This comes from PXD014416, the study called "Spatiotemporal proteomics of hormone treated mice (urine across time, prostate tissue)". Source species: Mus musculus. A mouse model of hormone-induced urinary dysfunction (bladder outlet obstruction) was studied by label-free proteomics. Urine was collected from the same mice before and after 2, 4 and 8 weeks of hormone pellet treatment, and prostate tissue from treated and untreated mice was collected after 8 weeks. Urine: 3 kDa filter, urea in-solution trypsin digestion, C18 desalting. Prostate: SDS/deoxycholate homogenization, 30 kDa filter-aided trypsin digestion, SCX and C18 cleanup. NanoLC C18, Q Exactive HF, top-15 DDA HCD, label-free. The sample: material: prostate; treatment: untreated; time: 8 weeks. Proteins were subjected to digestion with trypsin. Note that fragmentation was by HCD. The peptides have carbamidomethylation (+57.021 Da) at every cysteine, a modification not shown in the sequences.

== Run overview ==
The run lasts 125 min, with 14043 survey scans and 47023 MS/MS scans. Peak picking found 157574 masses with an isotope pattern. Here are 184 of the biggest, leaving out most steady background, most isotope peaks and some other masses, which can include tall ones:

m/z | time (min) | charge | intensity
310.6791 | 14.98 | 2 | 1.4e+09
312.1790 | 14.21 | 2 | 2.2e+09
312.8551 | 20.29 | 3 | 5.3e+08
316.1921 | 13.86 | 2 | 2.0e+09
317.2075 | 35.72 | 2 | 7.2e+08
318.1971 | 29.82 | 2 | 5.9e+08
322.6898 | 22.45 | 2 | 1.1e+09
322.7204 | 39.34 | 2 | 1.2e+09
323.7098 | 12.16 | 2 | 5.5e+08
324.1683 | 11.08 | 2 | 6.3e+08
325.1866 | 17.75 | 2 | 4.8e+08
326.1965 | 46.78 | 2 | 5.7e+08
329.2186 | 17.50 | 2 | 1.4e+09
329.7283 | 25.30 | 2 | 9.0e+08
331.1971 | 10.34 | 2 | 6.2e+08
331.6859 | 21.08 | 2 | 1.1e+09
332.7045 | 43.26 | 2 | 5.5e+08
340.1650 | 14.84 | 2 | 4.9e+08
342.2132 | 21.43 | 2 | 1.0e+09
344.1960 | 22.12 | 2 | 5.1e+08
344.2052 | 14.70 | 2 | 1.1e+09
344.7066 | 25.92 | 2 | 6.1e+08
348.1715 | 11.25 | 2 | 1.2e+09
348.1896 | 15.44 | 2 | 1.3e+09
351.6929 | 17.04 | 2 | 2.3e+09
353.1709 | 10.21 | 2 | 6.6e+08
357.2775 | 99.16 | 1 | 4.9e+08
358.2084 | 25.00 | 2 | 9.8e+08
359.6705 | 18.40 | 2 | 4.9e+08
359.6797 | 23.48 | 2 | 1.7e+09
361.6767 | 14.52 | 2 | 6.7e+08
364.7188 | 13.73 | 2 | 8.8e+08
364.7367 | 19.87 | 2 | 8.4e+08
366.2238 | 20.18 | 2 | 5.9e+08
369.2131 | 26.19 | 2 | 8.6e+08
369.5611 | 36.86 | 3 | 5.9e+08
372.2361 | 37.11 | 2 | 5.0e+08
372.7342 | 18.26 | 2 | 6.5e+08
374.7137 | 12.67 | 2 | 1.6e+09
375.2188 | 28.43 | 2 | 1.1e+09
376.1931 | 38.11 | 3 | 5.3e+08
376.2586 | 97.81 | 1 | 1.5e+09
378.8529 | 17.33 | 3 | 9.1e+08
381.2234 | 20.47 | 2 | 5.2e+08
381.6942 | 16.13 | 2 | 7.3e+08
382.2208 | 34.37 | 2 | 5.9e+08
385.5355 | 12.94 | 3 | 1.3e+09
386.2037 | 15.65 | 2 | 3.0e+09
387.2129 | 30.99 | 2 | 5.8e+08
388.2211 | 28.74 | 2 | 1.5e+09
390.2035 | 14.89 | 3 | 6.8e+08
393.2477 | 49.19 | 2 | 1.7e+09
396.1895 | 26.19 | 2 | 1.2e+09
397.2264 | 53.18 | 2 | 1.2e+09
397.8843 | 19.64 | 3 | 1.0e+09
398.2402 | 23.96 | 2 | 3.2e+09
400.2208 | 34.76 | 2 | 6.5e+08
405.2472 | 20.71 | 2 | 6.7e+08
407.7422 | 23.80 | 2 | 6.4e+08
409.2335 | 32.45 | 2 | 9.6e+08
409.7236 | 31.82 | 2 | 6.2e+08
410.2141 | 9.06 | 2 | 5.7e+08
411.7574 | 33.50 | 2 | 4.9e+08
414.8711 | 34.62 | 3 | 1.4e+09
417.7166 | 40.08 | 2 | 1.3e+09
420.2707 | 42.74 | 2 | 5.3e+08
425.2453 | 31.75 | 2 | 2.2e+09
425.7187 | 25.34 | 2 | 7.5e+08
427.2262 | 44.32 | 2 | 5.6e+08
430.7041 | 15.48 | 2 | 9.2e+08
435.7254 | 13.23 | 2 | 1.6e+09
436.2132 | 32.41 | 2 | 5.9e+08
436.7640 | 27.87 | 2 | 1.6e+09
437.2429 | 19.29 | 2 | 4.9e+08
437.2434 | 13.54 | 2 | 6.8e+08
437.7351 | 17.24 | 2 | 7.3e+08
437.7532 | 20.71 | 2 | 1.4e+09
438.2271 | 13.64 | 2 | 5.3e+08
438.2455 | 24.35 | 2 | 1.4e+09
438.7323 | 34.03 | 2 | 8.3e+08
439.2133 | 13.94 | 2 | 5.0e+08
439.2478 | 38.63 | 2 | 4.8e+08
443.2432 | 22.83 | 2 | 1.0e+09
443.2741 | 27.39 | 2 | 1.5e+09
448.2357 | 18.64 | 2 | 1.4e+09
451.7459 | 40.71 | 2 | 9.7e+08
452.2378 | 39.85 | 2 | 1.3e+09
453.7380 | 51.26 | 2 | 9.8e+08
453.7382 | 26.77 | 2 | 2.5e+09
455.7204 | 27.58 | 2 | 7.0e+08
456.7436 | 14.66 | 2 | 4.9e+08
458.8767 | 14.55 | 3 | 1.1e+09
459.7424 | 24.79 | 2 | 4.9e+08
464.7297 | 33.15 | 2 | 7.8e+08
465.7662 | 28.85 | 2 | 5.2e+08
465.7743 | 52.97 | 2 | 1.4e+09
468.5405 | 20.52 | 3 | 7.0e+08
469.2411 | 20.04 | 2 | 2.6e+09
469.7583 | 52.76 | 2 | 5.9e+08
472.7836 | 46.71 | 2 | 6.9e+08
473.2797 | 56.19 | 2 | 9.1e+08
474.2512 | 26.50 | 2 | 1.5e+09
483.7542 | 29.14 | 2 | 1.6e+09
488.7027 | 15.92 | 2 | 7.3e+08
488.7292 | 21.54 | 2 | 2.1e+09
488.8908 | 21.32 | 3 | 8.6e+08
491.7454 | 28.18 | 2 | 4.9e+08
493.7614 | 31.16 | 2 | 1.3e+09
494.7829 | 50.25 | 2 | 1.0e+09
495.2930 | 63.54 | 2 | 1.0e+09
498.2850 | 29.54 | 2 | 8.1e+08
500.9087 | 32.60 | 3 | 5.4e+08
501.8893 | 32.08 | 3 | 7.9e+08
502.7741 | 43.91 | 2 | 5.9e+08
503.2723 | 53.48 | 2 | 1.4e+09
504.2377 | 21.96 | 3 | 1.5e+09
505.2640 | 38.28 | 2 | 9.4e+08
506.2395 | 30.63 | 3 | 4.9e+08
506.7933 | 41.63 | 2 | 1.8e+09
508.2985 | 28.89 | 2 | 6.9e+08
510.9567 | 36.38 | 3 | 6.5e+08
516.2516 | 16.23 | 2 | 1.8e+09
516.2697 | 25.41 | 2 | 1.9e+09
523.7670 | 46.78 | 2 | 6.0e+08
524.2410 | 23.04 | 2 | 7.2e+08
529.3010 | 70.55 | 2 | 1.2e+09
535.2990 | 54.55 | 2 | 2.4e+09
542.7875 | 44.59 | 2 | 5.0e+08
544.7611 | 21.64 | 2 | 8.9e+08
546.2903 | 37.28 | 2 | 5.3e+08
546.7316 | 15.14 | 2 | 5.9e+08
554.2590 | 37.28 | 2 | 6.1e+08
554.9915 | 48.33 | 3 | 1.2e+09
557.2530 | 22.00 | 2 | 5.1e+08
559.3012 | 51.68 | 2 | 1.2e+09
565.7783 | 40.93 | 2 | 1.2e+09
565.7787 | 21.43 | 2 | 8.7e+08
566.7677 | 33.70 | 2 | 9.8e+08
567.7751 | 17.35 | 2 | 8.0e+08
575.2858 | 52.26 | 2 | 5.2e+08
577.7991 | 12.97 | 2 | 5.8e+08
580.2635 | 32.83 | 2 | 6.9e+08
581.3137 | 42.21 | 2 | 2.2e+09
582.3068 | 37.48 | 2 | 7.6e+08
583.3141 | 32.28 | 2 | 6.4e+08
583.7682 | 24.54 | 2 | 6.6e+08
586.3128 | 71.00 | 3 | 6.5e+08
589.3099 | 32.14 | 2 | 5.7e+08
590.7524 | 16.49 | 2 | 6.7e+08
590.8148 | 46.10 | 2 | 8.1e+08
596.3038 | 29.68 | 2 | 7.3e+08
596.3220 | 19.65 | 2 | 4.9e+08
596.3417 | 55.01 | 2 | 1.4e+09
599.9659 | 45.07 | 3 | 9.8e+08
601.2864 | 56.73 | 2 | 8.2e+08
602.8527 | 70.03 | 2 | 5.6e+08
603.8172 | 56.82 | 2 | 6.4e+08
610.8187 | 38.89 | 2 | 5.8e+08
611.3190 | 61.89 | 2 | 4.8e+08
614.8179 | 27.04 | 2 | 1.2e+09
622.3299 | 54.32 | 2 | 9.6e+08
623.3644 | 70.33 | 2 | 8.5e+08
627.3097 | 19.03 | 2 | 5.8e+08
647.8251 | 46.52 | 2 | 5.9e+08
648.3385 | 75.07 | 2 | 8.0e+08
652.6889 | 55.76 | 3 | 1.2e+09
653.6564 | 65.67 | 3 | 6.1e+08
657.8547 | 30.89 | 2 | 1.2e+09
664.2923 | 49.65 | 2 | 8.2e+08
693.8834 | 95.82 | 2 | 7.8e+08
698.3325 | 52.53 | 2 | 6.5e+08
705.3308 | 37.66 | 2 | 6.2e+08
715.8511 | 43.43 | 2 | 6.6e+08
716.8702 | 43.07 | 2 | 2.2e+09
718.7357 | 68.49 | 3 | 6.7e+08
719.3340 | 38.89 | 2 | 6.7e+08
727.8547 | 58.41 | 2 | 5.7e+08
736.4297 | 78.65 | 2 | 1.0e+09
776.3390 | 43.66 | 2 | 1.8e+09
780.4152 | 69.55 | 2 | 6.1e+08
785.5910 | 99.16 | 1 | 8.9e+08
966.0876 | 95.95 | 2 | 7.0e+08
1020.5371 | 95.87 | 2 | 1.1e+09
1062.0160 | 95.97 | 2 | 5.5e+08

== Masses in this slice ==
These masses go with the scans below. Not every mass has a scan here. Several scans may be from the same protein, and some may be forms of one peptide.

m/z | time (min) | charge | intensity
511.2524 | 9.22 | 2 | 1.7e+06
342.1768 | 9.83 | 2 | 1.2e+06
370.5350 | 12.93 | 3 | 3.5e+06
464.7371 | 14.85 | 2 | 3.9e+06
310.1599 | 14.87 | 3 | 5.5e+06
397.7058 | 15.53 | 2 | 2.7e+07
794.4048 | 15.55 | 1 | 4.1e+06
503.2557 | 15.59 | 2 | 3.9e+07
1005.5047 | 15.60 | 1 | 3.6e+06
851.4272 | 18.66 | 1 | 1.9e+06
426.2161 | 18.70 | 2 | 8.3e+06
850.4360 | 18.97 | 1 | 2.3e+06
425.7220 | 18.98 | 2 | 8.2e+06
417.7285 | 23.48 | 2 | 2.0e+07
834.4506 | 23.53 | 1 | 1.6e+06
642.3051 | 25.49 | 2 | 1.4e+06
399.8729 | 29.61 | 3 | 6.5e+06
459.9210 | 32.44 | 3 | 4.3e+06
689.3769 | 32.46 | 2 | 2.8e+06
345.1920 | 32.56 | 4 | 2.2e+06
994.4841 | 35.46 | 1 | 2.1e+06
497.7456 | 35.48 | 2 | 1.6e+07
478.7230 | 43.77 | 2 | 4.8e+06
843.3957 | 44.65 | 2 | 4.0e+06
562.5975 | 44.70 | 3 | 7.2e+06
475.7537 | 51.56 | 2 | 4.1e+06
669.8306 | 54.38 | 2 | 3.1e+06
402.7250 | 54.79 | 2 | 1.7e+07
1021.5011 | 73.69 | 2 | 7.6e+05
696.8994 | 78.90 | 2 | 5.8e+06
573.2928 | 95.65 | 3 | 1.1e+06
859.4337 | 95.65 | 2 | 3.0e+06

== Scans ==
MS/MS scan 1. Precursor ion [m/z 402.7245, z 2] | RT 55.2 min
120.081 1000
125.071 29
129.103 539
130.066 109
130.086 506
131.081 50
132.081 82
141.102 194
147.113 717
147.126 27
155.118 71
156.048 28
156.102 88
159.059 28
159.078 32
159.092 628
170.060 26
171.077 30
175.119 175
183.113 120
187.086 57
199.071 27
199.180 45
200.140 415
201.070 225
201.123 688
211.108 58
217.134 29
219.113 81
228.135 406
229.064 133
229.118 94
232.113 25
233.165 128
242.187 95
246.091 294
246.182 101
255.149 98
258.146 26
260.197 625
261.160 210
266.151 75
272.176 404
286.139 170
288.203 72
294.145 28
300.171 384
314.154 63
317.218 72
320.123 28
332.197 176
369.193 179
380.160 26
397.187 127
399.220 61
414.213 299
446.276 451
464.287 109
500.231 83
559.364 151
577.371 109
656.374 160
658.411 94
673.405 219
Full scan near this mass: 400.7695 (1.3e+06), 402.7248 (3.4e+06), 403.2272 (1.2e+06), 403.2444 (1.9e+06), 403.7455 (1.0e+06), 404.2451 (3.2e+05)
Match: MNIKNGK
ID confidence: probable, 95%
Other possibilities: none close
Marked peaks: 147.113 is y1 | 446.276 is y4 | 559.364 is y5 | 673.405 is y6 | 246.091 is b2 | 129.103 is y1-H2O | 130.086 is y1-NH3 | 300.171 is y3-H2O | 656.374 is y6-NH3 | 229.064 is b2-NH3

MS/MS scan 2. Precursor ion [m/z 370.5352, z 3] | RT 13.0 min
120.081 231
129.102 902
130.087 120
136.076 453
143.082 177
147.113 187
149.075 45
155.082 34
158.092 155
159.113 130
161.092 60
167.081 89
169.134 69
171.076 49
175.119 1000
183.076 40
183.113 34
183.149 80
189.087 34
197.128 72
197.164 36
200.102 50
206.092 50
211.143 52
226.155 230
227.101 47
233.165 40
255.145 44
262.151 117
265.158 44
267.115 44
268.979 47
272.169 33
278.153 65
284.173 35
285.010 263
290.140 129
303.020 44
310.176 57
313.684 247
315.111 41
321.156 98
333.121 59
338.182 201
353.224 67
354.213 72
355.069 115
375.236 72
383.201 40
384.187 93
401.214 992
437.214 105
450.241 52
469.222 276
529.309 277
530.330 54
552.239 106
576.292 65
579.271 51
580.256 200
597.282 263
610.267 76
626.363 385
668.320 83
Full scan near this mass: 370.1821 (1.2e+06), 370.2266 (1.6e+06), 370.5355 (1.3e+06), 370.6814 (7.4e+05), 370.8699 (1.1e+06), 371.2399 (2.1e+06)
Match: EPKEPKEPR
ID confidence: secure, 99%
Other possibilities: none close
Marked peaks: 175.119 is y1 | 272.169 is y2 | 401.214 is y3 | 529.309 is y4 | 265.158 is y4++ | 626.363 is y5 | 313.684 is y5++ | 227.101 is b2 | 158.092 is y1-NH3 | 255.145 is y2-NH3 | 383.201 is y3-H2O | 384.187 is y3-NH3

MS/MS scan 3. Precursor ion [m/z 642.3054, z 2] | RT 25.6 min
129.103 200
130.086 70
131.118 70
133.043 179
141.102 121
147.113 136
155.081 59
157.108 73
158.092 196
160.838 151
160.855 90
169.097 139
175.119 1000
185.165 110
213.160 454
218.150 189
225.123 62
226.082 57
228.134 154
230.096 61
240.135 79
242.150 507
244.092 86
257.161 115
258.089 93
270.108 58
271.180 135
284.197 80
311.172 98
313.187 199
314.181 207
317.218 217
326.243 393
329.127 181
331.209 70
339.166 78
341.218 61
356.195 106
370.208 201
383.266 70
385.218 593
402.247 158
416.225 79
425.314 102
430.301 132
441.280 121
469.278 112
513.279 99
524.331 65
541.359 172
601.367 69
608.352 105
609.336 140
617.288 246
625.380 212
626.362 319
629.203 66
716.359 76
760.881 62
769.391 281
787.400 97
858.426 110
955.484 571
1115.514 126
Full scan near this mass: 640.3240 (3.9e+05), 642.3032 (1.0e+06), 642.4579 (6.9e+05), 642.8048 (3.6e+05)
Match: APCPAAVPSEER
ID confidence: secure, 99%
Other possibilities: none close
Marked peaks: 175.119 is y1 | 617.288 is y5 | 716.359 is y6 | 787.400 is y7 | 858.426 is y8 | 955.484 is y9 | 1115.514 is y10 | 169.097 is b2 | 329.127 is b3 | 157.108 is y1-H2O | 158.092 is y1-NH3 | 769.391 is y7-H2O | 141.102 is a2 | 240.135 is internal-PAA | 242.150 is internal-AAV | 133.043 is immonium C(cam)

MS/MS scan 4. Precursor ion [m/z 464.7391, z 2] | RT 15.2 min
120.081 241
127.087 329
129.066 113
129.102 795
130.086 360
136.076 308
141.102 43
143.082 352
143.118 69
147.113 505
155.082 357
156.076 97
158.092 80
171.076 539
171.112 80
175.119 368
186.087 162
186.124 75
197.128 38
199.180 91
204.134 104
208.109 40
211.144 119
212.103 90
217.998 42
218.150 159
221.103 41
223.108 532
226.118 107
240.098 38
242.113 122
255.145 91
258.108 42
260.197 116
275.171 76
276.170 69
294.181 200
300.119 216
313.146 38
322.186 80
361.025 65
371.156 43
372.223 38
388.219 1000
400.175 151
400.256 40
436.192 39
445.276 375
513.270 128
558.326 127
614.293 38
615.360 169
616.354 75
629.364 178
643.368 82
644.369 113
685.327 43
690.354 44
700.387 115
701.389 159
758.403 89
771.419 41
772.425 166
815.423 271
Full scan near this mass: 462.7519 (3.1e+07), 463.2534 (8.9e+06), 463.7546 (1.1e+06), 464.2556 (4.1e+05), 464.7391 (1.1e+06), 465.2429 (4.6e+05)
Match: (ac)-ADAAASPVGK
ID confidence: secure, 99%
Other possibilities: none close
Marked peaks: 147.113 is y1 | 204.134 is y2 | 400.256 is y4 | 558.326 is y6 | 629.364 is y7 | 815.423 is y9 | 300.119 is b3 | 371.156 is b4 | 129.102 is y1-H2O | 130.086 is y1-NH3 | 186.124 is y2-H2O

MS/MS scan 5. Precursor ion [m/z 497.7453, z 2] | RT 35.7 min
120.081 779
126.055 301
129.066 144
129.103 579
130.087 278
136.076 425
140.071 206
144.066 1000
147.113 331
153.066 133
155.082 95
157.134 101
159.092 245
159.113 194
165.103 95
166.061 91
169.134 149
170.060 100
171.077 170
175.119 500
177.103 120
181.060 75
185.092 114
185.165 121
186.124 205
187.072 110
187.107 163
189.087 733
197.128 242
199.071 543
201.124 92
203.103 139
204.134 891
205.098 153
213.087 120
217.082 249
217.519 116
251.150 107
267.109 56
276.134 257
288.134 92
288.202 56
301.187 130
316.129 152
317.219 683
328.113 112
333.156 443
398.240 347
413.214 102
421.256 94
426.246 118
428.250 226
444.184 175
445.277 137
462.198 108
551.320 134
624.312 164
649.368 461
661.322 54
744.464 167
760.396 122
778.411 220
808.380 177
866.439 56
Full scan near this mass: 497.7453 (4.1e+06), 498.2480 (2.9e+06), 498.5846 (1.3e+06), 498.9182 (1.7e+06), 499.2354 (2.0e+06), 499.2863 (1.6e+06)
Match: DTEGFQIGK
ID confidence: secure, 99%
Other possibilities: none close
Marked peaks: 147.113 is y1 | 204.134 is y2 | 317.219 is y3 | 445.277 is y4 | 649.368 is y6 | 778.411 is y7 | 217.082 is b2 | 129.103 is y1-H2O | 130.087 is y1-NH3 | 186.124 is y2-H2O | 187.107 is y2-NH3 | 428.250 is y4-NH3 | 760.396 is y7-H2O | 199.071 is b2-H2O | 328.113 is b3-H2O | 189.087 is a2 | 333.156 is internal-GFQ | 462.198 is internal-EGFQ | 120.081 is immonium F

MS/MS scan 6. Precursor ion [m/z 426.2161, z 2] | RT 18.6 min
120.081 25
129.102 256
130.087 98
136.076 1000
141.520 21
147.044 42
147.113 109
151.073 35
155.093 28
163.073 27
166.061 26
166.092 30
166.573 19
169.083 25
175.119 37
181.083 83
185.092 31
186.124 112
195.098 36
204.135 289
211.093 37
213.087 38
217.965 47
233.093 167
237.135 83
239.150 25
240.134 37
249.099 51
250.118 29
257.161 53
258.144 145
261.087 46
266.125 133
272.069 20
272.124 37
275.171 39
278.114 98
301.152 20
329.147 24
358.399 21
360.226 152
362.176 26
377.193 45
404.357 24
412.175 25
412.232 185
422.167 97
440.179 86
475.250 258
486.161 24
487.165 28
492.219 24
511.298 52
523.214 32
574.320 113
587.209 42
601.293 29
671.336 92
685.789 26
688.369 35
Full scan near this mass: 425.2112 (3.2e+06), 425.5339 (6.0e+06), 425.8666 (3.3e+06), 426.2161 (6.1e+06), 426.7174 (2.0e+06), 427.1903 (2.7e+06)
Match: YNVN(deam)GVGK
ID confidence: secure, 99%
Other possibilities: none close
Marked peaks: 147.113 is y1 | 204.135 is y2 | 360.226 is y4 | 475.250 is y5 | 574.320 is y6 | 688.369 is y7 | 278.114 is b2 | 129.102 is y1-H2O | 130.087 is y1-NH3 | 186.124 is y2-H2O | 671.336 is y7-NH3 | 261.087 is b2-NH3 | 250.118 is a2 | 272.124 is internal-VN(deam)G | 329.147 is internal-NVN(deam) | 136.076 is immonium Y

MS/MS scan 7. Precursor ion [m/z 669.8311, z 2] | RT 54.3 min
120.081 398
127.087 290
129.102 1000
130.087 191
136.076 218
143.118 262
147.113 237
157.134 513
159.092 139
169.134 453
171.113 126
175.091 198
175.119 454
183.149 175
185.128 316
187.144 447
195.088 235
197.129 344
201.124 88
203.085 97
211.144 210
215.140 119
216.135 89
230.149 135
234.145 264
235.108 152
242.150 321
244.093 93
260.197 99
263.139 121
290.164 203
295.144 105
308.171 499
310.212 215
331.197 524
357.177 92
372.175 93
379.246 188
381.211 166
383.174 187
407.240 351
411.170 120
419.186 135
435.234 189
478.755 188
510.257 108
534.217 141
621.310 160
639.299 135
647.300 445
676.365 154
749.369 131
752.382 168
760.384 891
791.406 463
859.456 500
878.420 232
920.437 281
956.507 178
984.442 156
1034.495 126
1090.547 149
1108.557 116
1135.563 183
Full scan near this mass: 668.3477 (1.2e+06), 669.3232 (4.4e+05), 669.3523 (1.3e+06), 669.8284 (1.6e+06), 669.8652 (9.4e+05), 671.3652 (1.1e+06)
Match: ALGITEM(ox)FEPSK
ID confidence: secure, 99%
Other possibilities: none close
Marked peaks: 147.113 is y1 | 234.145 is y2 | 331.197 is y3 | 984.442 is y8 | 185.128 is b2 | 242.150 is b3 | 129.102 is y1-H2O | 130.087 is y1-NH3 | 216.135 is y2-H2O | 920.437 is y8-CH4SO | 1090.547 is y10-CH4SO | 157.134 is a2 | 120.081 is immonium F

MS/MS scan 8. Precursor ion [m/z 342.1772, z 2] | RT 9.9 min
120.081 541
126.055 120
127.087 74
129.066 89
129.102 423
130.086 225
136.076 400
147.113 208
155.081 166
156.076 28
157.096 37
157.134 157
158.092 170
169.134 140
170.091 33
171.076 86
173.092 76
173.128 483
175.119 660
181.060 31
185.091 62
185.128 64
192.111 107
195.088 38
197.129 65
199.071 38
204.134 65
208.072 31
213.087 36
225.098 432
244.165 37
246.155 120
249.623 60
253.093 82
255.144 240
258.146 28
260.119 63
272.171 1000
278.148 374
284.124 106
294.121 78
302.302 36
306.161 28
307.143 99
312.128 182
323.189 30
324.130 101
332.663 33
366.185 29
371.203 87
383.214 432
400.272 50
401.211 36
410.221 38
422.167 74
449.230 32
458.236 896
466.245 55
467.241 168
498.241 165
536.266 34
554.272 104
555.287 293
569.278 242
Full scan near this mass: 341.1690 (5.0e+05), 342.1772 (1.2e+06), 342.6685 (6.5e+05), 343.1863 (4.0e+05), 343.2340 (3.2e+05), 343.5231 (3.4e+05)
Match: GAPGEPR
ID confidence: probable, 95%
Other possibilities: none close
Marked peaks: 175.119 is y1 | 272.171 is y2 | 401.211 is y3 | 458.236 is y4 | 555.287 is y5 | 278.148 is y5++ | 129.066 is b2 | 158.092 is y1-NH3 | 255.144 is y2-NH3 | 284.124 is internal-PGE

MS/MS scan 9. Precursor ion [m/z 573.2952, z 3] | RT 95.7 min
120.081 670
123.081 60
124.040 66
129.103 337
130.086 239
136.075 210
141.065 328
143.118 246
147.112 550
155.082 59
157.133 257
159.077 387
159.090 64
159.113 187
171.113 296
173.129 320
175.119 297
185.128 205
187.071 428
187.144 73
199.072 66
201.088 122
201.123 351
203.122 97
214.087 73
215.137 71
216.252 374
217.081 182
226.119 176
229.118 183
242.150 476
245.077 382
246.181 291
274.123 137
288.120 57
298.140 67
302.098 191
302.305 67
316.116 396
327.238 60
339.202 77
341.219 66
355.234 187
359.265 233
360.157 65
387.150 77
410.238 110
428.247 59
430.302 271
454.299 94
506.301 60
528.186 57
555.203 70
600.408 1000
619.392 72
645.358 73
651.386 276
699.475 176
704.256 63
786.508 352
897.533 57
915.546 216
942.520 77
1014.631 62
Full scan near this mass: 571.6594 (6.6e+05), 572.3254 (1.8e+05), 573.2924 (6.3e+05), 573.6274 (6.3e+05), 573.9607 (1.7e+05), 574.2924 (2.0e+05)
Match: GEDEAAMVESVGLALVK
ID confidence: secure, 99%
Other possibilities: none close
Marked peaks: 147.112 is y1 | 246.181 is y2 | 359.265 is y3 | 430.302 is y4 | 600.408 is y6 | 699.475 is y7 | 786.508 is y8 | 915.546 is y9 | 187.071 is b2 | 302.098 is b3 | 704.256 is b7 | 129.103 is y1-H2O | 130.086 is y1-NH3 | 897.533 is y9-H2O | 555.203 is b6-H2O | 159.077 is a2 | 242.150 is internal-GLA | 274.123 is internal-AAM | 316.116 is internal-DEA | 341.219 is internal-VGLA | 355.234 is internal-GLAL | 360.157 is internal-MVE | 387.150 is internal-DEAA

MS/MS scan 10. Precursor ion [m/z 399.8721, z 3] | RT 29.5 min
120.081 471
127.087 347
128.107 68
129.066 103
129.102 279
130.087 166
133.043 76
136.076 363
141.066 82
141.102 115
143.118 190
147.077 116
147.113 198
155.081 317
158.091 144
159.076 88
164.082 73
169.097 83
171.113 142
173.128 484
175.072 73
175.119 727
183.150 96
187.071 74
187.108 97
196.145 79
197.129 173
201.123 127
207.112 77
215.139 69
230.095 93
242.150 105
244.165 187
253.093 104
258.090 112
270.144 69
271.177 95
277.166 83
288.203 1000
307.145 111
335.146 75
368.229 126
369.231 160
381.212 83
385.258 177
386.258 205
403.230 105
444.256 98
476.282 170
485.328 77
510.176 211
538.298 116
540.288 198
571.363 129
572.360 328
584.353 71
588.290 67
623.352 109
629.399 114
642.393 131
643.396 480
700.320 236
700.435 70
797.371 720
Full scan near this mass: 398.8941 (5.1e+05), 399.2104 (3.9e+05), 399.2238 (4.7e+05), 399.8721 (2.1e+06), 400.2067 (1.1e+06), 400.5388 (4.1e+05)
Match: LSSIPCHDIR
ID confidence: secure, 99%
Other possibilities: none close
Marked peaks: 175.119 is y1 | 288.203 is y2 | 403.230 is y3 | 540.288 is y4 | 700.320 is y5 | 797.371 is y6 | 201.123 is b2 | 158.091 is y1-NH3 | 271.177 is y2-NH3 | 270.144 is b3-H2O | 173.128 is a2 | 510.176 is internal-PCHD | 133.043 is immonium C(cam)

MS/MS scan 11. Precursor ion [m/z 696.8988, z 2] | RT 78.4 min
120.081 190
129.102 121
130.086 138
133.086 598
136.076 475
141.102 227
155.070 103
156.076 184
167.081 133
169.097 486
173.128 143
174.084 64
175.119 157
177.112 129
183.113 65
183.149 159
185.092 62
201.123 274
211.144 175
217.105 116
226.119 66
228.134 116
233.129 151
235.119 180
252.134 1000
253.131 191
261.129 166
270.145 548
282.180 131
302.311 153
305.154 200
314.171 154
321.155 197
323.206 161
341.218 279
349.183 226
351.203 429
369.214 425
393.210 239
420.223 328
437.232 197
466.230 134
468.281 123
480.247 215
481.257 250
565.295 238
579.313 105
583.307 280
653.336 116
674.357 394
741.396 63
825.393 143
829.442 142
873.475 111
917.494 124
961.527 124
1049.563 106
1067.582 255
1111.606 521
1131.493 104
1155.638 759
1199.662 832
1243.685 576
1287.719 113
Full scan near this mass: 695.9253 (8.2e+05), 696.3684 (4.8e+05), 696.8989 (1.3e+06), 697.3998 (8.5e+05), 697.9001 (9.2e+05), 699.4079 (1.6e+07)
Match: unassigned

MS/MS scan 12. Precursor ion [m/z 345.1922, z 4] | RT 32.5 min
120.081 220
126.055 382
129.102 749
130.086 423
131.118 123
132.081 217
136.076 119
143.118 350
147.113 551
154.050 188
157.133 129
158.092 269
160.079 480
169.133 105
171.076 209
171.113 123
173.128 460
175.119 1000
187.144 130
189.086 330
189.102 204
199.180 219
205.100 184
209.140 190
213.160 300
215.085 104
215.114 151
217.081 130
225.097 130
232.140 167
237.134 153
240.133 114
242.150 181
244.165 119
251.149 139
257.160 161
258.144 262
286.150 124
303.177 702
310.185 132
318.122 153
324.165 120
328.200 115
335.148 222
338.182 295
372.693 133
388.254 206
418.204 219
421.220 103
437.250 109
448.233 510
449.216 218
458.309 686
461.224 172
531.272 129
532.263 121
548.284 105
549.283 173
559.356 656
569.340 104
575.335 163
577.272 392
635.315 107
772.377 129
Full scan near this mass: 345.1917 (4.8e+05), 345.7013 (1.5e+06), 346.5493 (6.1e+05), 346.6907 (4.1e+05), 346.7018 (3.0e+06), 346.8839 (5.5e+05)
Match: SESLHVSHILQK
ID confidence: probable, 90%
Other possibilities: none close
Marked peaks: 147.113 is y1 | 388.254 is y3 | 217.081 is b2 | 129.102 is y1-H2O | 130.086 is y1-NH3 | 257.160 is y2-H2O | 258.144 is y2-NH3 | 635.315 is b6-H2O | 189.086 is a2

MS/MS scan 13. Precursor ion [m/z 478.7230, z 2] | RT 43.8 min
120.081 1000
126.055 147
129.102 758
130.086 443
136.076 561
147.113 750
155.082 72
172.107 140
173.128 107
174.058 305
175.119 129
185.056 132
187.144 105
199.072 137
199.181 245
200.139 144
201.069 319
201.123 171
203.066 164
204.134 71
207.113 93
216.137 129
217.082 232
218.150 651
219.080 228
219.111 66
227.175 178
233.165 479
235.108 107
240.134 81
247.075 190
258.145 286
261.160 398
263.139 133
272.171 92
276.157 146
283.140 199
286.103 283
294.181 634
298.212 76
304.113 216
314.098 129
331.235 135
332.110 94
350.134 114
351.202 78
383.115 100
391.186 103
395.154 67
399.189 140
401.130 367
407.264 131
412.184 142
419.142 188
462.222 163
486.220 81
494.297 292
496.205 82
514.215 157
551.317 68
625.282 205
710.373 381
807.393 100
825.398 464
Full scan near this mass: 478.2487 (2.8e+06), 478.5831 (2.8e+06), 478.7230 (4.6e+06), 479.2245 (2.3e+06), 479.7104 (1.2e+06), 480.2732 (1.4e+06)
Match: MDSESLFK
ID confidence: secure, 99%
Other possibilities: none close
Marked peaks: 147.113 is y1 | 294.181 is y2 | 407.264 is y3 | 494.297 is y4 | 710.373 is y6 | 825.398 is y7 | 247.075 is b2 | 129.102 is y1-H2O | 130.086 is y1-NH3 | 807.393 is y7-H2O | 219.080 is a2 | 286.103 is internal-SES-H2O | 304.113 is internal-SES | 314.098 is internal-DSE-H2O | 332.110 is internal-DSE | 419.142 is internal-DSES | 120.081 is immonium F

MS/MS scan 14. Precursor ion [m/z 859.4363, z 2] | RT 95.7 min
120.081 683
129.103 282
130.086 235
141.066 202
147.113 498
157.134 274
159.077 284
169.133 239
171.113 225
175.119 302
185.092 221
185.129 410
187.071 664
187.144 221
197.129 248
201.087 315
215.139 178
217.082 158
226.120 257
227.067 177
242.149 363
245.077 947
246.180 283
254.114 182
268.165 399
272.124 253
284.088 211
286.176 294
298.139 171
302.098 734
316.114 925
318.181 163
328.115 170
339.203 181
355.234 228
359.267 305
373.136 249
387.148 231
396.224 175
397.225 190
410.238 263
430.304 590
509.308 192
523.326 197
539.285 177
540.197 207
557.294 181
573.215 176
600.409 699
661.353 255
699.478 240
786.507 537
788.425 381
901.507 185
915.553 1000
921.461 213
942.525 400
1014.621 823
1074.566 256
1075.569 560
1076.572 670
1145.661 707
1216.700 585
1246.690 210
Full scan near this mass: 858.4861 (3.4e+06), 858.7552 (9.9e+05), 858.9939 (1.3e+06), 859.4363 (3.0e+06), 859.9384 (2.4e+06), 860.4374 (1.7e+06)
The same neutral mass as scan 9, at another charge and at about the same time. Shared peaks include scan 9's y1, y2, y3, y4, y6, y7, y8 and y9.
Match: GEDEAAMVESVGLALVK
ID confidence: secure, 98%
Other possibilities: none close
Marked peaks: 147.113 is y1 | 246.180 is y2 | 359.267 is y3 | 430.304 is y4 | 600.409 is y6 | 699.478 is y7 | 786.507 is y8 | 915.553 is y9 | 1014.621 is y10 | 1145.661 is y11 | 1216.700 is y12 | 187.071 is b2 | 302.098 is b3 | 573.215 is b6 | 129.103 is y1-H2O | 130.086 is y1-NH3 | 284.088 is b3-H2O | 159.077 is a2 | 242.149 is internal-GLA | 254.114 is internal-EAA-H2O | 272.124 is internal-EAA | 316.114 is internal-DEA | 355.234 is internal-GLAL | 387.148 is internal-DEAA

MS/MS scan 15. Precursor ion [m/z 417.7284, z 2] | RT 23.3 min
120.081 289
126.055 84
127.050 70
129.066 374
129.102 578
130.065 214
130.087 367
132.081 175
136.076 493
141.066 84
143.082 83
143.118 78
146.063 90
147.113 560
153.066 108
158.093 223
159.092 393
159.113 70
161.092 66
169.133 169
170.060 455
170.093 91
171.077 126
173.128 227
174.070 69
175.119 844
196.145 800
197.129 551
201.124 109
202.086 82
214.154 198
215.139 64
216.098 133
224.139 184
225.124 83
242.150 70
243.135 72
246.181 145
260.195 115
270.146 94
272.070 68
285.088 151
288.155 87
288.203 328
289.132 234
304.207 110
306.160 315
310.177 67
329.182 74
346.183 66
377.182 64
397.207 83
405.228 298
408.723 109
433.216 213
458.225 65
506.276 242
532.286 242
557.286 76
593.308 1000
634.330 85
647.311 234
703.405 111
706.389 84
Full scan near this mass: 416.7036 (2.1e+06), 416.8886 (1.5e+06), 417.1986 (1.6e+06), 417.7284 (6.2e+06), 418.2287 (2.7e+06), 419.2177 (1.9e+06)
Match: QLSTVMR
ID confidence: secure, 99%
Other possibilities: none close
Marked peaks: 175.119 is y1 | 306.160 is y2 | 405.228 is y3 | 506.276 is y4 | 593.308 is y5 | 706.389 is y6 | 242.150 is b2 | 329.182 is b3 | 158.093 is y1-NH3 | 289.132 is y2-NH3 | 288.155 is y5-H2O++ | 224.139 is b2-H2O | 225.124 is b2-NH3 | 214.154 is a2 | 408.723 is prec-H2O++

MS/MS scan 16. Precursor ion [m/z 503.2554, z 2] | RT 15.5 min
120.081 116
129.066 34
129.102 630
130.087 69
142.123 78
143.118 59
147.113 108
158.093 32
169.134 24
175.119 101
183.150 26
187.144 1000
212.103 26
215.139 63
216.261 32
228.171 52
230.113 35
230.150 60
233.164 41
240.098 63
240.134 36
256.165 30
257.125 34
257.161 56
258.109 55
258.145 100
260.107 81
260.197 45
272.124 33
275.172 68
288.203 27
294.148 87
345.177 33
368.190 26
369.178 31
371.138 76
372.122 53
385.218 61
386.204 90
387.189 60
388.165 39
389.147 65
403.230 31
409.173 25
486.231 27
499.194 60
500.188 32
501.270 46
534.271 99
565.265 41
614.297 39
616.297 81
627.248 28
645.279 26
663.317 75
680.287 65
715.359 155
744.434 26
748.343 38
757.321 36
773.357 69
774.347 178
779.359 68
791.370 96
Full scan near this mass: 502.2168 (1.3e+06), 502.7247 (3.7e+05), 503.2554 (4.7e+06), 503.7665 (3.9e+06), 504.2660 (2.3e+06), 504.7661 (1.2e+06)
Match: TIQEMQQK
ID confidence: secure, 99%
Other possibilities: none close
Marked peaks: 147.113 is y1 | 275.172 is y2 | 403.230 is y3 | 534.271 is y4 | 663.317 is y5 | 791.370 is y6 | 215.139 is b2 | 129.102 is y1-H2O | 130.087 is y1-NH3 | 257.161 is y2-H2O | 258.145 is y2-NH3 | 385.218 is y3-H2O | 386.204 is y3-NH3 | 773.357 is y6-H2O | 774.347 is y6-NH3 | 387.189 is y6-H2O++ | 187.144 is a2 | 230.113 is internal-QE-CO | 240.098 is internal-QE-H2O | 257.125 is internal-QQ | 258.109 is internal-QE | 260.107 is internal-MQ | 371.138 is internal-QEM-H2O | 388.165 is internal-MQQ | 389.147 is internal-QEM

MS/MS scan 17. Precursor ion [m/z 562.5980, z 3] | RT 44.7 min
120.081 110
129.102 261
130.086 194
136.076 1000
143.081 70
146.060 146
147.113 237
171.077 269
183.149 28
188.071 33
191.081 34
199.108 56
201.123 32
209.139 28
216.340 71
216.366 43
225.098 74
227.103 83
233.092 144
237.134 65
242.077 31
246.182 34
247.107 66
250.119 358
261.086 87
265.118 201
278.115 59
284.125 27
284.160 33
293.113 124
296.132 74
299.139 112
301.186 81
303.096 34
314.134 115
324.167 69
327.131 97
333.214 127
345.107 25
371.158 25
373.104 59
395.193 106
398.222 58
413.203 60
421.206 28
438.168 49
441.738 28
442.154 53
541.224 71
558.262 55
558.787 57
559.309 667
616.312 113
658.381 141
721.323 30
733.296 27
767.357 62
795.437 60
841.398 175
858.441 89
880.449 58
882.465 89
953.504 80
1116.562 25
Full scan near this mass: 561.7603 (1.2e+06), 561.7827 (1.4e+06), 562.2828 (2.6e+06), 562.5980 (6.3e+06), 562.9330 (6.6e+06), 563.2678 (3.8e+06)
Match: NYEYYASHVPESVK
ID confidence: secure, 99%
Other possibilities: none close
Marked peaks: 147.113 is y1 | 246.182 is y2 | 333.214 is y3 | 559.309 is y5 | 658.381 is y6 | 795.437 is y7 | 398.222 is y7++ | 882.465 is y8 | 441.738 is y8++ | 953.504 is y9 | 1116.562 is y10 | 558.787 is y10++ | 278.115 is b2 | 129.102 is y1-H2O | 130.086 is y1-NH3 | 261.086 is b2-NH3 | 250.119 is a2 | 199.108 is internal-PE-CO | 209.139 is internal-HV-CO | 225.098 is internal-SH | 227.103 is internal-PE | 237.134 is internal-HV | 265.118 is internal-YE-CO | 293.113 is internal-YE | 314.134 is internal-PES | 324.167 is internal-SHV | 413.203 is internal-VPES | 136.076 is immonium Y

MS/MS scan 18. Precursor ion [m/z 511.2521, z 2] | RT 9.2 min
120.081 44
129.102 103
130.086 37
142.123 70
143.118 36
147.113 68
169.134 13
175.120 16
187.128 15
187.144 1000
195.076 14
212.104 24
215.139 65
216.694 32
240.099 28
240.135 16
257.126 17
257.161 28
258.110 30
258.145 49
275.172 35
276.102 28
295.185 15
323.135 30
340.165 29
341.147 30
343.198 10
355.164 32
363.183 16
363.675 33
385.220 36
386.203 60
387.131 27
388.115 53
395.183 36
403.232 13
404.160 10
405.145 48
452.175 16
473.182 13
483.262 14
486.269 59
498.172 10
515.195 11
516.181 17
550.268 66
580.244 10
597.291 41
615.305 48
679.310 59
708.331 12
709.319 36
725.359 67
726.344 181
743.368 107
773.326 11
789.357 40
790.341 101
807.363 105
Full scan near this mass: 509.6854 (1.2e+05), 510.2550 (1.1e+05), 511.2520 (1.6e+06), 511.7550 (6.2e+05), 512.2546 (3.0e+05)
Compared with scan 16, this peptide measures about 15.99 Da heavier. Shared peaks include scan 16's b2, y1, y2 and y3. Moved by the same mass: that scan's y4 to 550.268, y5 to 679.310, y6 to 807.363.
Match: TIQEM(ox)QQK
ID confidence: secure, 99%
Other possibilities: none close
Marked peaks: 147.113 is y1 | 275.172 is y2 | 403.232 is y3 | 550.268 is y4 | 679.310 is y5 | 807.363 is y6 | 215.139 is b2 | 343.198 is b3 | 129.102 is y1-H2O | 130.086 is y1-NH3 | 257.161 is y2-H2O | 258.145 is y2-NH3 | 385.220 is y3-H2O | 386.203 is y3-NH3 | 486.269 is y4-CH4SO | 743.368 is y6-CH4SO | 789.357 is y6-H2O | 790.341 is y6-NH3 | 395.183 is y6-H2O++ | 187.144 is a2 | 240.099 is internal-QE-H2O | 257.126 is internal-QQ | 258.110 is internal-QE | 276.102 is internal-M(ox)Q | 387.131 is internal-QEM(ox)-H2O | 404.160 is internal-M(ox)QQ | 405.145 is internal-QEM(ox)

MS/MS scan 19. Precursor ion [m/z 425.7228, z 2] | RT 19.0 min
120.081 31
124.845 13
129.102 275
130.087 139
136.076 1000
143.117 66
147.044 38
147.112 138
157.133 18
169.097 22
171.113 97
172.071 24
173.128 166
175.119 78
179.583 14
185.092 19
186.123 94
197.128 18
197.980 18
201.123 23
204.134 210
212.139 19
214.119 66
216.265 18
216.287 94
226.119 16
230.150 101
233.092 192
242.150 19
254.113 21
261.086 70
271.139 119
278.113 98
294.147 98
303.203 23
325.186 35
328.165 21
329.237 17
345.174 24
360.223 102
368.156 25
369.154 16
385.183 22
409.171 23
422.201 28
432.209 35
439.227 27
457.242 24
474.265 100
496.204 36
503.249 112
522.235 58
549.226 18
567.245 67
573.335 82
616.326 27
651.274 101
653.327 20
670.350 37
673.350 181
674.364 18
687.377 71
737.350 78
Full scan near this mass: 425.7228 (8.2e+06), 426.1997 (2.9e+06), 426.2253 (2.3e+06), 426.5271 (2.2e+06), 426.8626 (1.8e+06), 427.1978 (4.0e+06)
Compared with scan 6, the neutral mass is about 0.99 Da lighter. Recurring here: that scan's b2, y1, y2 and y4. Shifted by that mass: scan 6's y5 to 474.265, y6 to 573.335, y7 to 687.377.
Match: YNVNGVGK
ID confidence: secure, 99%
Other possibilities: none close
Marked peaks: 147.112 is y1 | 204.134 is y2 | 303.203 is y3 | 360.223 is y4 | 474.265 is y5 | 573.335 is y6 | 687.377 is y7 | 278.113 is b2 | 129.102 is y1-H2O | 130.087 is y1-NH3 | 186.123 is y2-H2O | 457.242 is y5-NH3 | 670.350 is y7-NH3 | 261.086 is b2-NH3 | 172.071 is internal-NG | 214.119 is internal-NV | 271.139 is internal-VNG | 385.183 is internal-NVNG | 136.076 is immonium Y

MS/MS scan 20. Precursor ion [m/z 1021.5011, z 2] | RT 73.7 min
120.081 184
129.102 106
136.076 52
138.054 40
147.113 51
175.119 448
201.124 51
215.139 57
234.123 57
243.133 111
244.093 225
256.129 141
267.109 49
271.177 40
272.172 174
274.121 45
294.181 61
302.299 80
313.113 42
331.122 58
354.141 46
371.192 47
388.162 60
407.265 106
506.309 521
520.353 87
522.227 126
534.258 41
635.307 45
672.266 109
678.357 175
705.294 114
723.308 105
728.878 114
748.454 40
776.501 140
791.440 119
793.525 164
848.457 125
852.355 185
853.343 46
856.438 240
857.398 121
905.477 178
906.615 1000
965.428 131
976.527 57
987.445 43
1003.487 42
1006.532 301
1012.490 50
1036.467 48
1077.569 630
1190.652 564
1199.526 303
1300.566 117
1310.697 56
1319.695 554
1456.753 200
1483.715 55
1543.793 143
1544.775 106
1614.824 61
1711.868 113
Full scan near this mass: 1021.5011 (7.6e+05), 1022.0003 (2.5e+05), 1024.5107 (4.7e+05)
Match: DQSPASHEIATNLGDFALR
ID confidence: favoured, 65%
Other possibilities: DQSPASHEIATNLGDFAIR, outside chance, 30%
Marked peaks, taking the likeliest candidate: 175.119 is y1 | 506.309 is y4 | 678.357 is y6 | 791.440 is y7 | 905.477 is y8 | 1006.532 is y9 | 1077.569 is y10 | 1190.652 is y11 | 1319.695 is y12 | 1456.753 is y13 | 728.878 is y13++ | 1543.793 is y14 | 1614.824 is y15 | 1711.868 is y16 | 856.438 is y16++ | 244.093 is b2 | 331.122 is b3 | 723.308 is b7 | 852.355 is b8 | 965.428 is b9 | 1036.467 is b10 | 271.177 is y2-NH3 | 313.113 is b3-H2O | 705.294 is b7-H2O | 1012.490 is prec-H2O++ | 256.129 is internal-SPA | 267.109 is internal-HE | 354.141 is internal-SHE | 522.227 is internal-PASHE | 120.081 is immonium F
Likely also present: LEICNLTPDTLTCDSYK, 2+, precursor 1021.97. Ions: 147.113 is y1 | 243.133 is b2 | 672.266 is y5 | 987.445 is y8 | 1199.526 is y10 | 1300.566 is y11

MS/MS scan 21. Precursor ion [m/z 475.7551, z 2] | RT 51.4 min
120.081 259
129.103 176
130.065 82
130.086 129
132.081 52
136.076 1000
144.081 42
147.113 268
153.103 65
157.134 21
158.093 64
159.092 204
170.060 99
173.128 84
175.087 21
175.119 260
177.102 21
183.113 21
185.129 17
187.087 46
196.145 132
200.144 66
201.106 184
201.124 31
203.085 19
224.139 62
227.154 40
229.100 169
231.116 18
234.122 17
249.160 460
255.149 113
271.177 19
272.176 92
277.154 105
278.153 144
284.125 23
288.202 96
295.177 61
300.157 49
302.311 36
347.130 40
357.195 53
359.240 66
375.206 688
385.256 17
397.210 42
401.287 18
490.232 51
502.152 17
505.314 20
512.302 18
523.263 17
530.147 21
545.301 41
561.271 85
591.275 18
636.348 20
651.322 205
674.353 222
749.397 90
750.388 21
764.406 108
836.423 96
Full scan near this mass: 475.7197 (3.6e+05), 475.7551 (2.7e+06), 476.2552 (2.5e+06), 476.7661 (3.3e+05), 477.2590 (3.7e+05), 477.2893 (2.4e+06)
Match: LYLADPMK
ID confidence: secure, 99%
Other possibilities: none close
Marked peaks: 147.113 is y1 | 278.153 is y2 | 375.206 is y3 | 490.232 is y4 | 561.271 is y5 | 674.353 is y6 | 277.154 is b2 | 129.103 is y1-H2O | 130.086 is y1-NH3 | 357.195 is y3-H2O | 249.160 is a2 | 157.134 is internal-LA-CO | 185.129 is internal-LA | 201.106 is internal-PM-CO | 229.100 is internal-PM | 284.125 is internal-ADP | 300.157 is internal-LAD | 397.210 is internal-LADP | 136.076 is immonium Y

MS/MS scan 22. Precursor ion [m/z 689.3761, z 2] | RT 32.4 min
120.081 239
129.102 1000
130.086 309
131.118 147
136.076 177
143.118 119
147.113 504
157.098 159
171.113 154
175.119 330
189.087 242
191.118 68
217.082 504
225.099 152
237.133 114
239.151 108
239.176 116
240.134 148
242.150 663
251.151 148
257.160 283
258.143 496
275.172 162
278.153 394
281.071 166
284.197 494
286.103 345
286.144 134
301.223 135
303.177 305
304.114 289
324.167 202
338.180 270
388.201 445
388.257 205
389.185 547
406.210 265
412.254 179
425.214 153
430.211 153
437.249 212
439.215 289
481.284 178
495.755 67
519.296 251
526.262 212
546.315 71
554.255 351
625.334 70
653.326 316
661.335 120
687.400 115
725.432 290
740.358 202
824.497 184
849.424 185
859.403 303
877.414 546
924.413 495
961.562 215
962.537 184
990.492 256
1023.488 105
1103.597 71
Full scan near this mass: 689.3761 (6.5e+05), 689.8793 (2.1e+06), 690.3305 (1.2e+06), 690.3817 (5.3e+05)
Same neutral mass as scan 12, at another charge and at about the same time. The peaks in common include scan 12's b2, y1 and y3.
Match: SESLHVSHILQK
ID confidence: secure, 99%
Other possibilities: none close
Marked peaks: 147.113 is y1 | 275.172 is y2 | 388.257 is y3 | 725.432 is y6 | 824.497 is y7 | 961.562 is y8 | 481.284 is y8++ | 217.082 is b2 | 304.114 is b3 | 554.255 is b5 | 653.326 is b6 | 740.358 is b7 | 877.414 is b8 | 439.215 is b8++ | 990.492 is b9 | 495.755 is b9++ | 1103.597 is b10 | 129.102 is y1-H2O | 130.086 is y1-NH3 | 257.160 is y2-H2O | 258.143 is y2-NH3 | 286.103 is b3-H2O | 859.403 is b8-H2O | 430.211 is b8-H2O++ | 189.087 is a2 | 526.262 is a5 | 625.334 is a6 | 849.424 is a8 | 324.167 is internal-HVS | 338.180 is internal-SLH | 437.249 is internal-SLHV

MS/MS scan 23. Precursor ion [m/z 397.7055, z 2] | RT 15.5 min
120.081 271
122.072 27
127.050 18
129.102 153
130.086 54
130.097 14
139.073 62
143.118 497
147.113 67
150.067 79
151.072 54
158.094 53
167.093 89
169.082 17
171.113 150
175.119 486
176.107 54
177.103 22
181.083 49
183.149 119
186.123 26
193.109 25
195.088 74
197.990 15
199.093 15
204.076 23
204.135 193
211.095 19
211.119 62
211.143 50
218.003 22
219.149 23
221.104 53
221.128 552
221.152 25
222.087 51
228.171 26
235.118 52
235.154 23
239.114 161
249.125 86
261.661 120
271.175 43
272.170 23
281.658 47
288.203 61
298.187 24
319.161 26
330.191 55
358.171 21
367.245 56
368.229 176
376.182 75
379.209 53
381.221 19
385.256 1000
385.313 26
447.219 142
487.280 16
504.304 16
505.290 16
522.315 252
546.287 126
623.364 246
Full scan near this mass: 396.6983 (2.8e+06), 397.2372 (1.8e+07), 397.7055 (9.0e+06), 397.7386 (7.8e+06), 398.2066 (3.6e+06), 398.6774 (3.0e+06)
Match: TFVAGDGK
ID confidence: secure, 99%
Other possibilities: none close
Marked peaks: 147.113 is y1 | 204.135 is y2 | 319.161 is y3 | 376.182 is y4 | 447.219 is y5 | 546.287 is y6 | 249.125 is b2 | 129.102 is y1-H2O | 130.086 is y1-NH3 | 186.123 is y2-H2O | 358.171 is y4-H2O | 221.128 is a2 | 120.081 is immonium F

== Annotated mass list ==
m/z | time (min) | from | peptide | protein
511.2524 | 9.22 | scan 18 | TIQEM(ox)QQK | Actn4
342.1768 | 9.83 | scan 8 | GAPGEPR | Sgpp1 (or a close relative)
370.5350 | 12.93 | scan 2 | EPKEPKEPR | Chd6
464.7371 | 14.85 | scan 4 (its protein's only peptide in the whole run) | (ac)-ADAAASPVGK | Kdm3b (rests on one peptide)
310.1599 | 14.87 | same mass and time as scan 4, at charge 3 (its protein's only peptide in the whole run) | (ac)-ADAAASPVGK | Kdm3b (rests on one peptide)
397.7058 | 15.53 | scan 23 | TFVAGDGK | Serpine2
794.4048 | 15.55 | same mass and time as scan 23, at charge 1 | TFVAGDGK | Serpine2
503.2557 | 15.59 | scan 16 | TIQEMQQK | Actn4
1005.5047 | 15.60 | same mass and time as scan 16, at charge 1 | TIQEMQQK | Actn4
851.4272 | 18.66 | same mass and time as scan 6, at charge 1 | YNVN(deam)GVGK | Serpine2
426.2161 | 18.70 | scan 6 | YNVN(deam)GVGK | Serpine2
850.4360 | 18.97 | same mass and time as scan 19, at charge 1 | YNVNGVGK | Serpine2
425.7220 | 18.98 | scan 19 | YNVNGVGK | Serpine2
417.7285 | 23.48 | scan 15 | QLSTVMR | Serpine2
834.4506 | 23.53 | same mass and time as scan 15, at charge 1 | QLSTVMR | Serpine2
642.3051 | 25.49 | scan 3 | APCPAAVPSEER | Ppcdc
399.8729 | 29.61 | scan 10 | LSSIPCHDIR | Sgpp1
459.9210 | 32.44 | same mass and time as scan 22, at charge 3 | SESLHVSHILQK | Serpine2
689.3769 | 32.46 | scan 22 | SESLHVSHILQK | Serpine2
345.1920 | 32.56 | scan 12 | SESLHVSHILQK | Serpine2
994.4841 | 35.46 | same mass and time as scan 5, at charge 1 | DTEGFQIGK | Acadsb
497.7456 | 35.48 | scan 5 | DTEGFQIGK | Acadsb
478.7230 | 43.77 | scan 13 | MDSESLFK | Gmppa
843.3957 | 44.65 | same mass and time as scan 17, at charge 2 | NYEYYASHVPESVK | Bpnt1
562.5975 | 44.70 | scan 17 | NYEYYASHVPESVK | Bpnt1
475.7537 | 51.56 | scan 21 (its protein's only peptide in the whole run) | LYLADPMK | Srp9 (rests on one peptide)
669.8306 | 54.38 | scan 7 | ALGITEM(ox)FEPSK | Serpine2
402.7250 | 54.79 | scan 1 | MNIKNGK | Chd6
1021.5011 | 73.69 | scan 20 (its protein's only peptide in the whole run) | DQSPASHEIATNLGDFALR (I or L uncertain) | Serpina1d (rests on one peptide)
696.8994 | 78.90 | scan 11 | unknown | -
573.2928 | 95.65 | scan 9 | GEDEAAMVESVGLALVK | Gne
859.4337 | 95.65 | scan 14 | GEDEAAMVESVGLALVK | Gne

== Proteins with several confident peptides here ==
- Scans 1 and 2: 2 peptides of Chromodomain-helicase-DNA-binding protein 6 (Chd6, A3KFM7). These scans cover residues 122-130 and 1775-1781 of its 2711 residues.
- Scans 6, 7, 12, 15, 19, 22 and 23: 5 peptides of Glia-derived nexin (Serpine2, Q07235). These scans cover residues 76-90, 206-213, 310-321 and 330-341 of its 397 residues.
- Scans 8 and 10: 2 peptides of Sphingosine-1-phosphate phosphatase 1 (Sgpp1, Q9JI99). These scans cover residues 48-54 and 383-392 of its 430 residues. 1 of the peptides could also come from a close relative.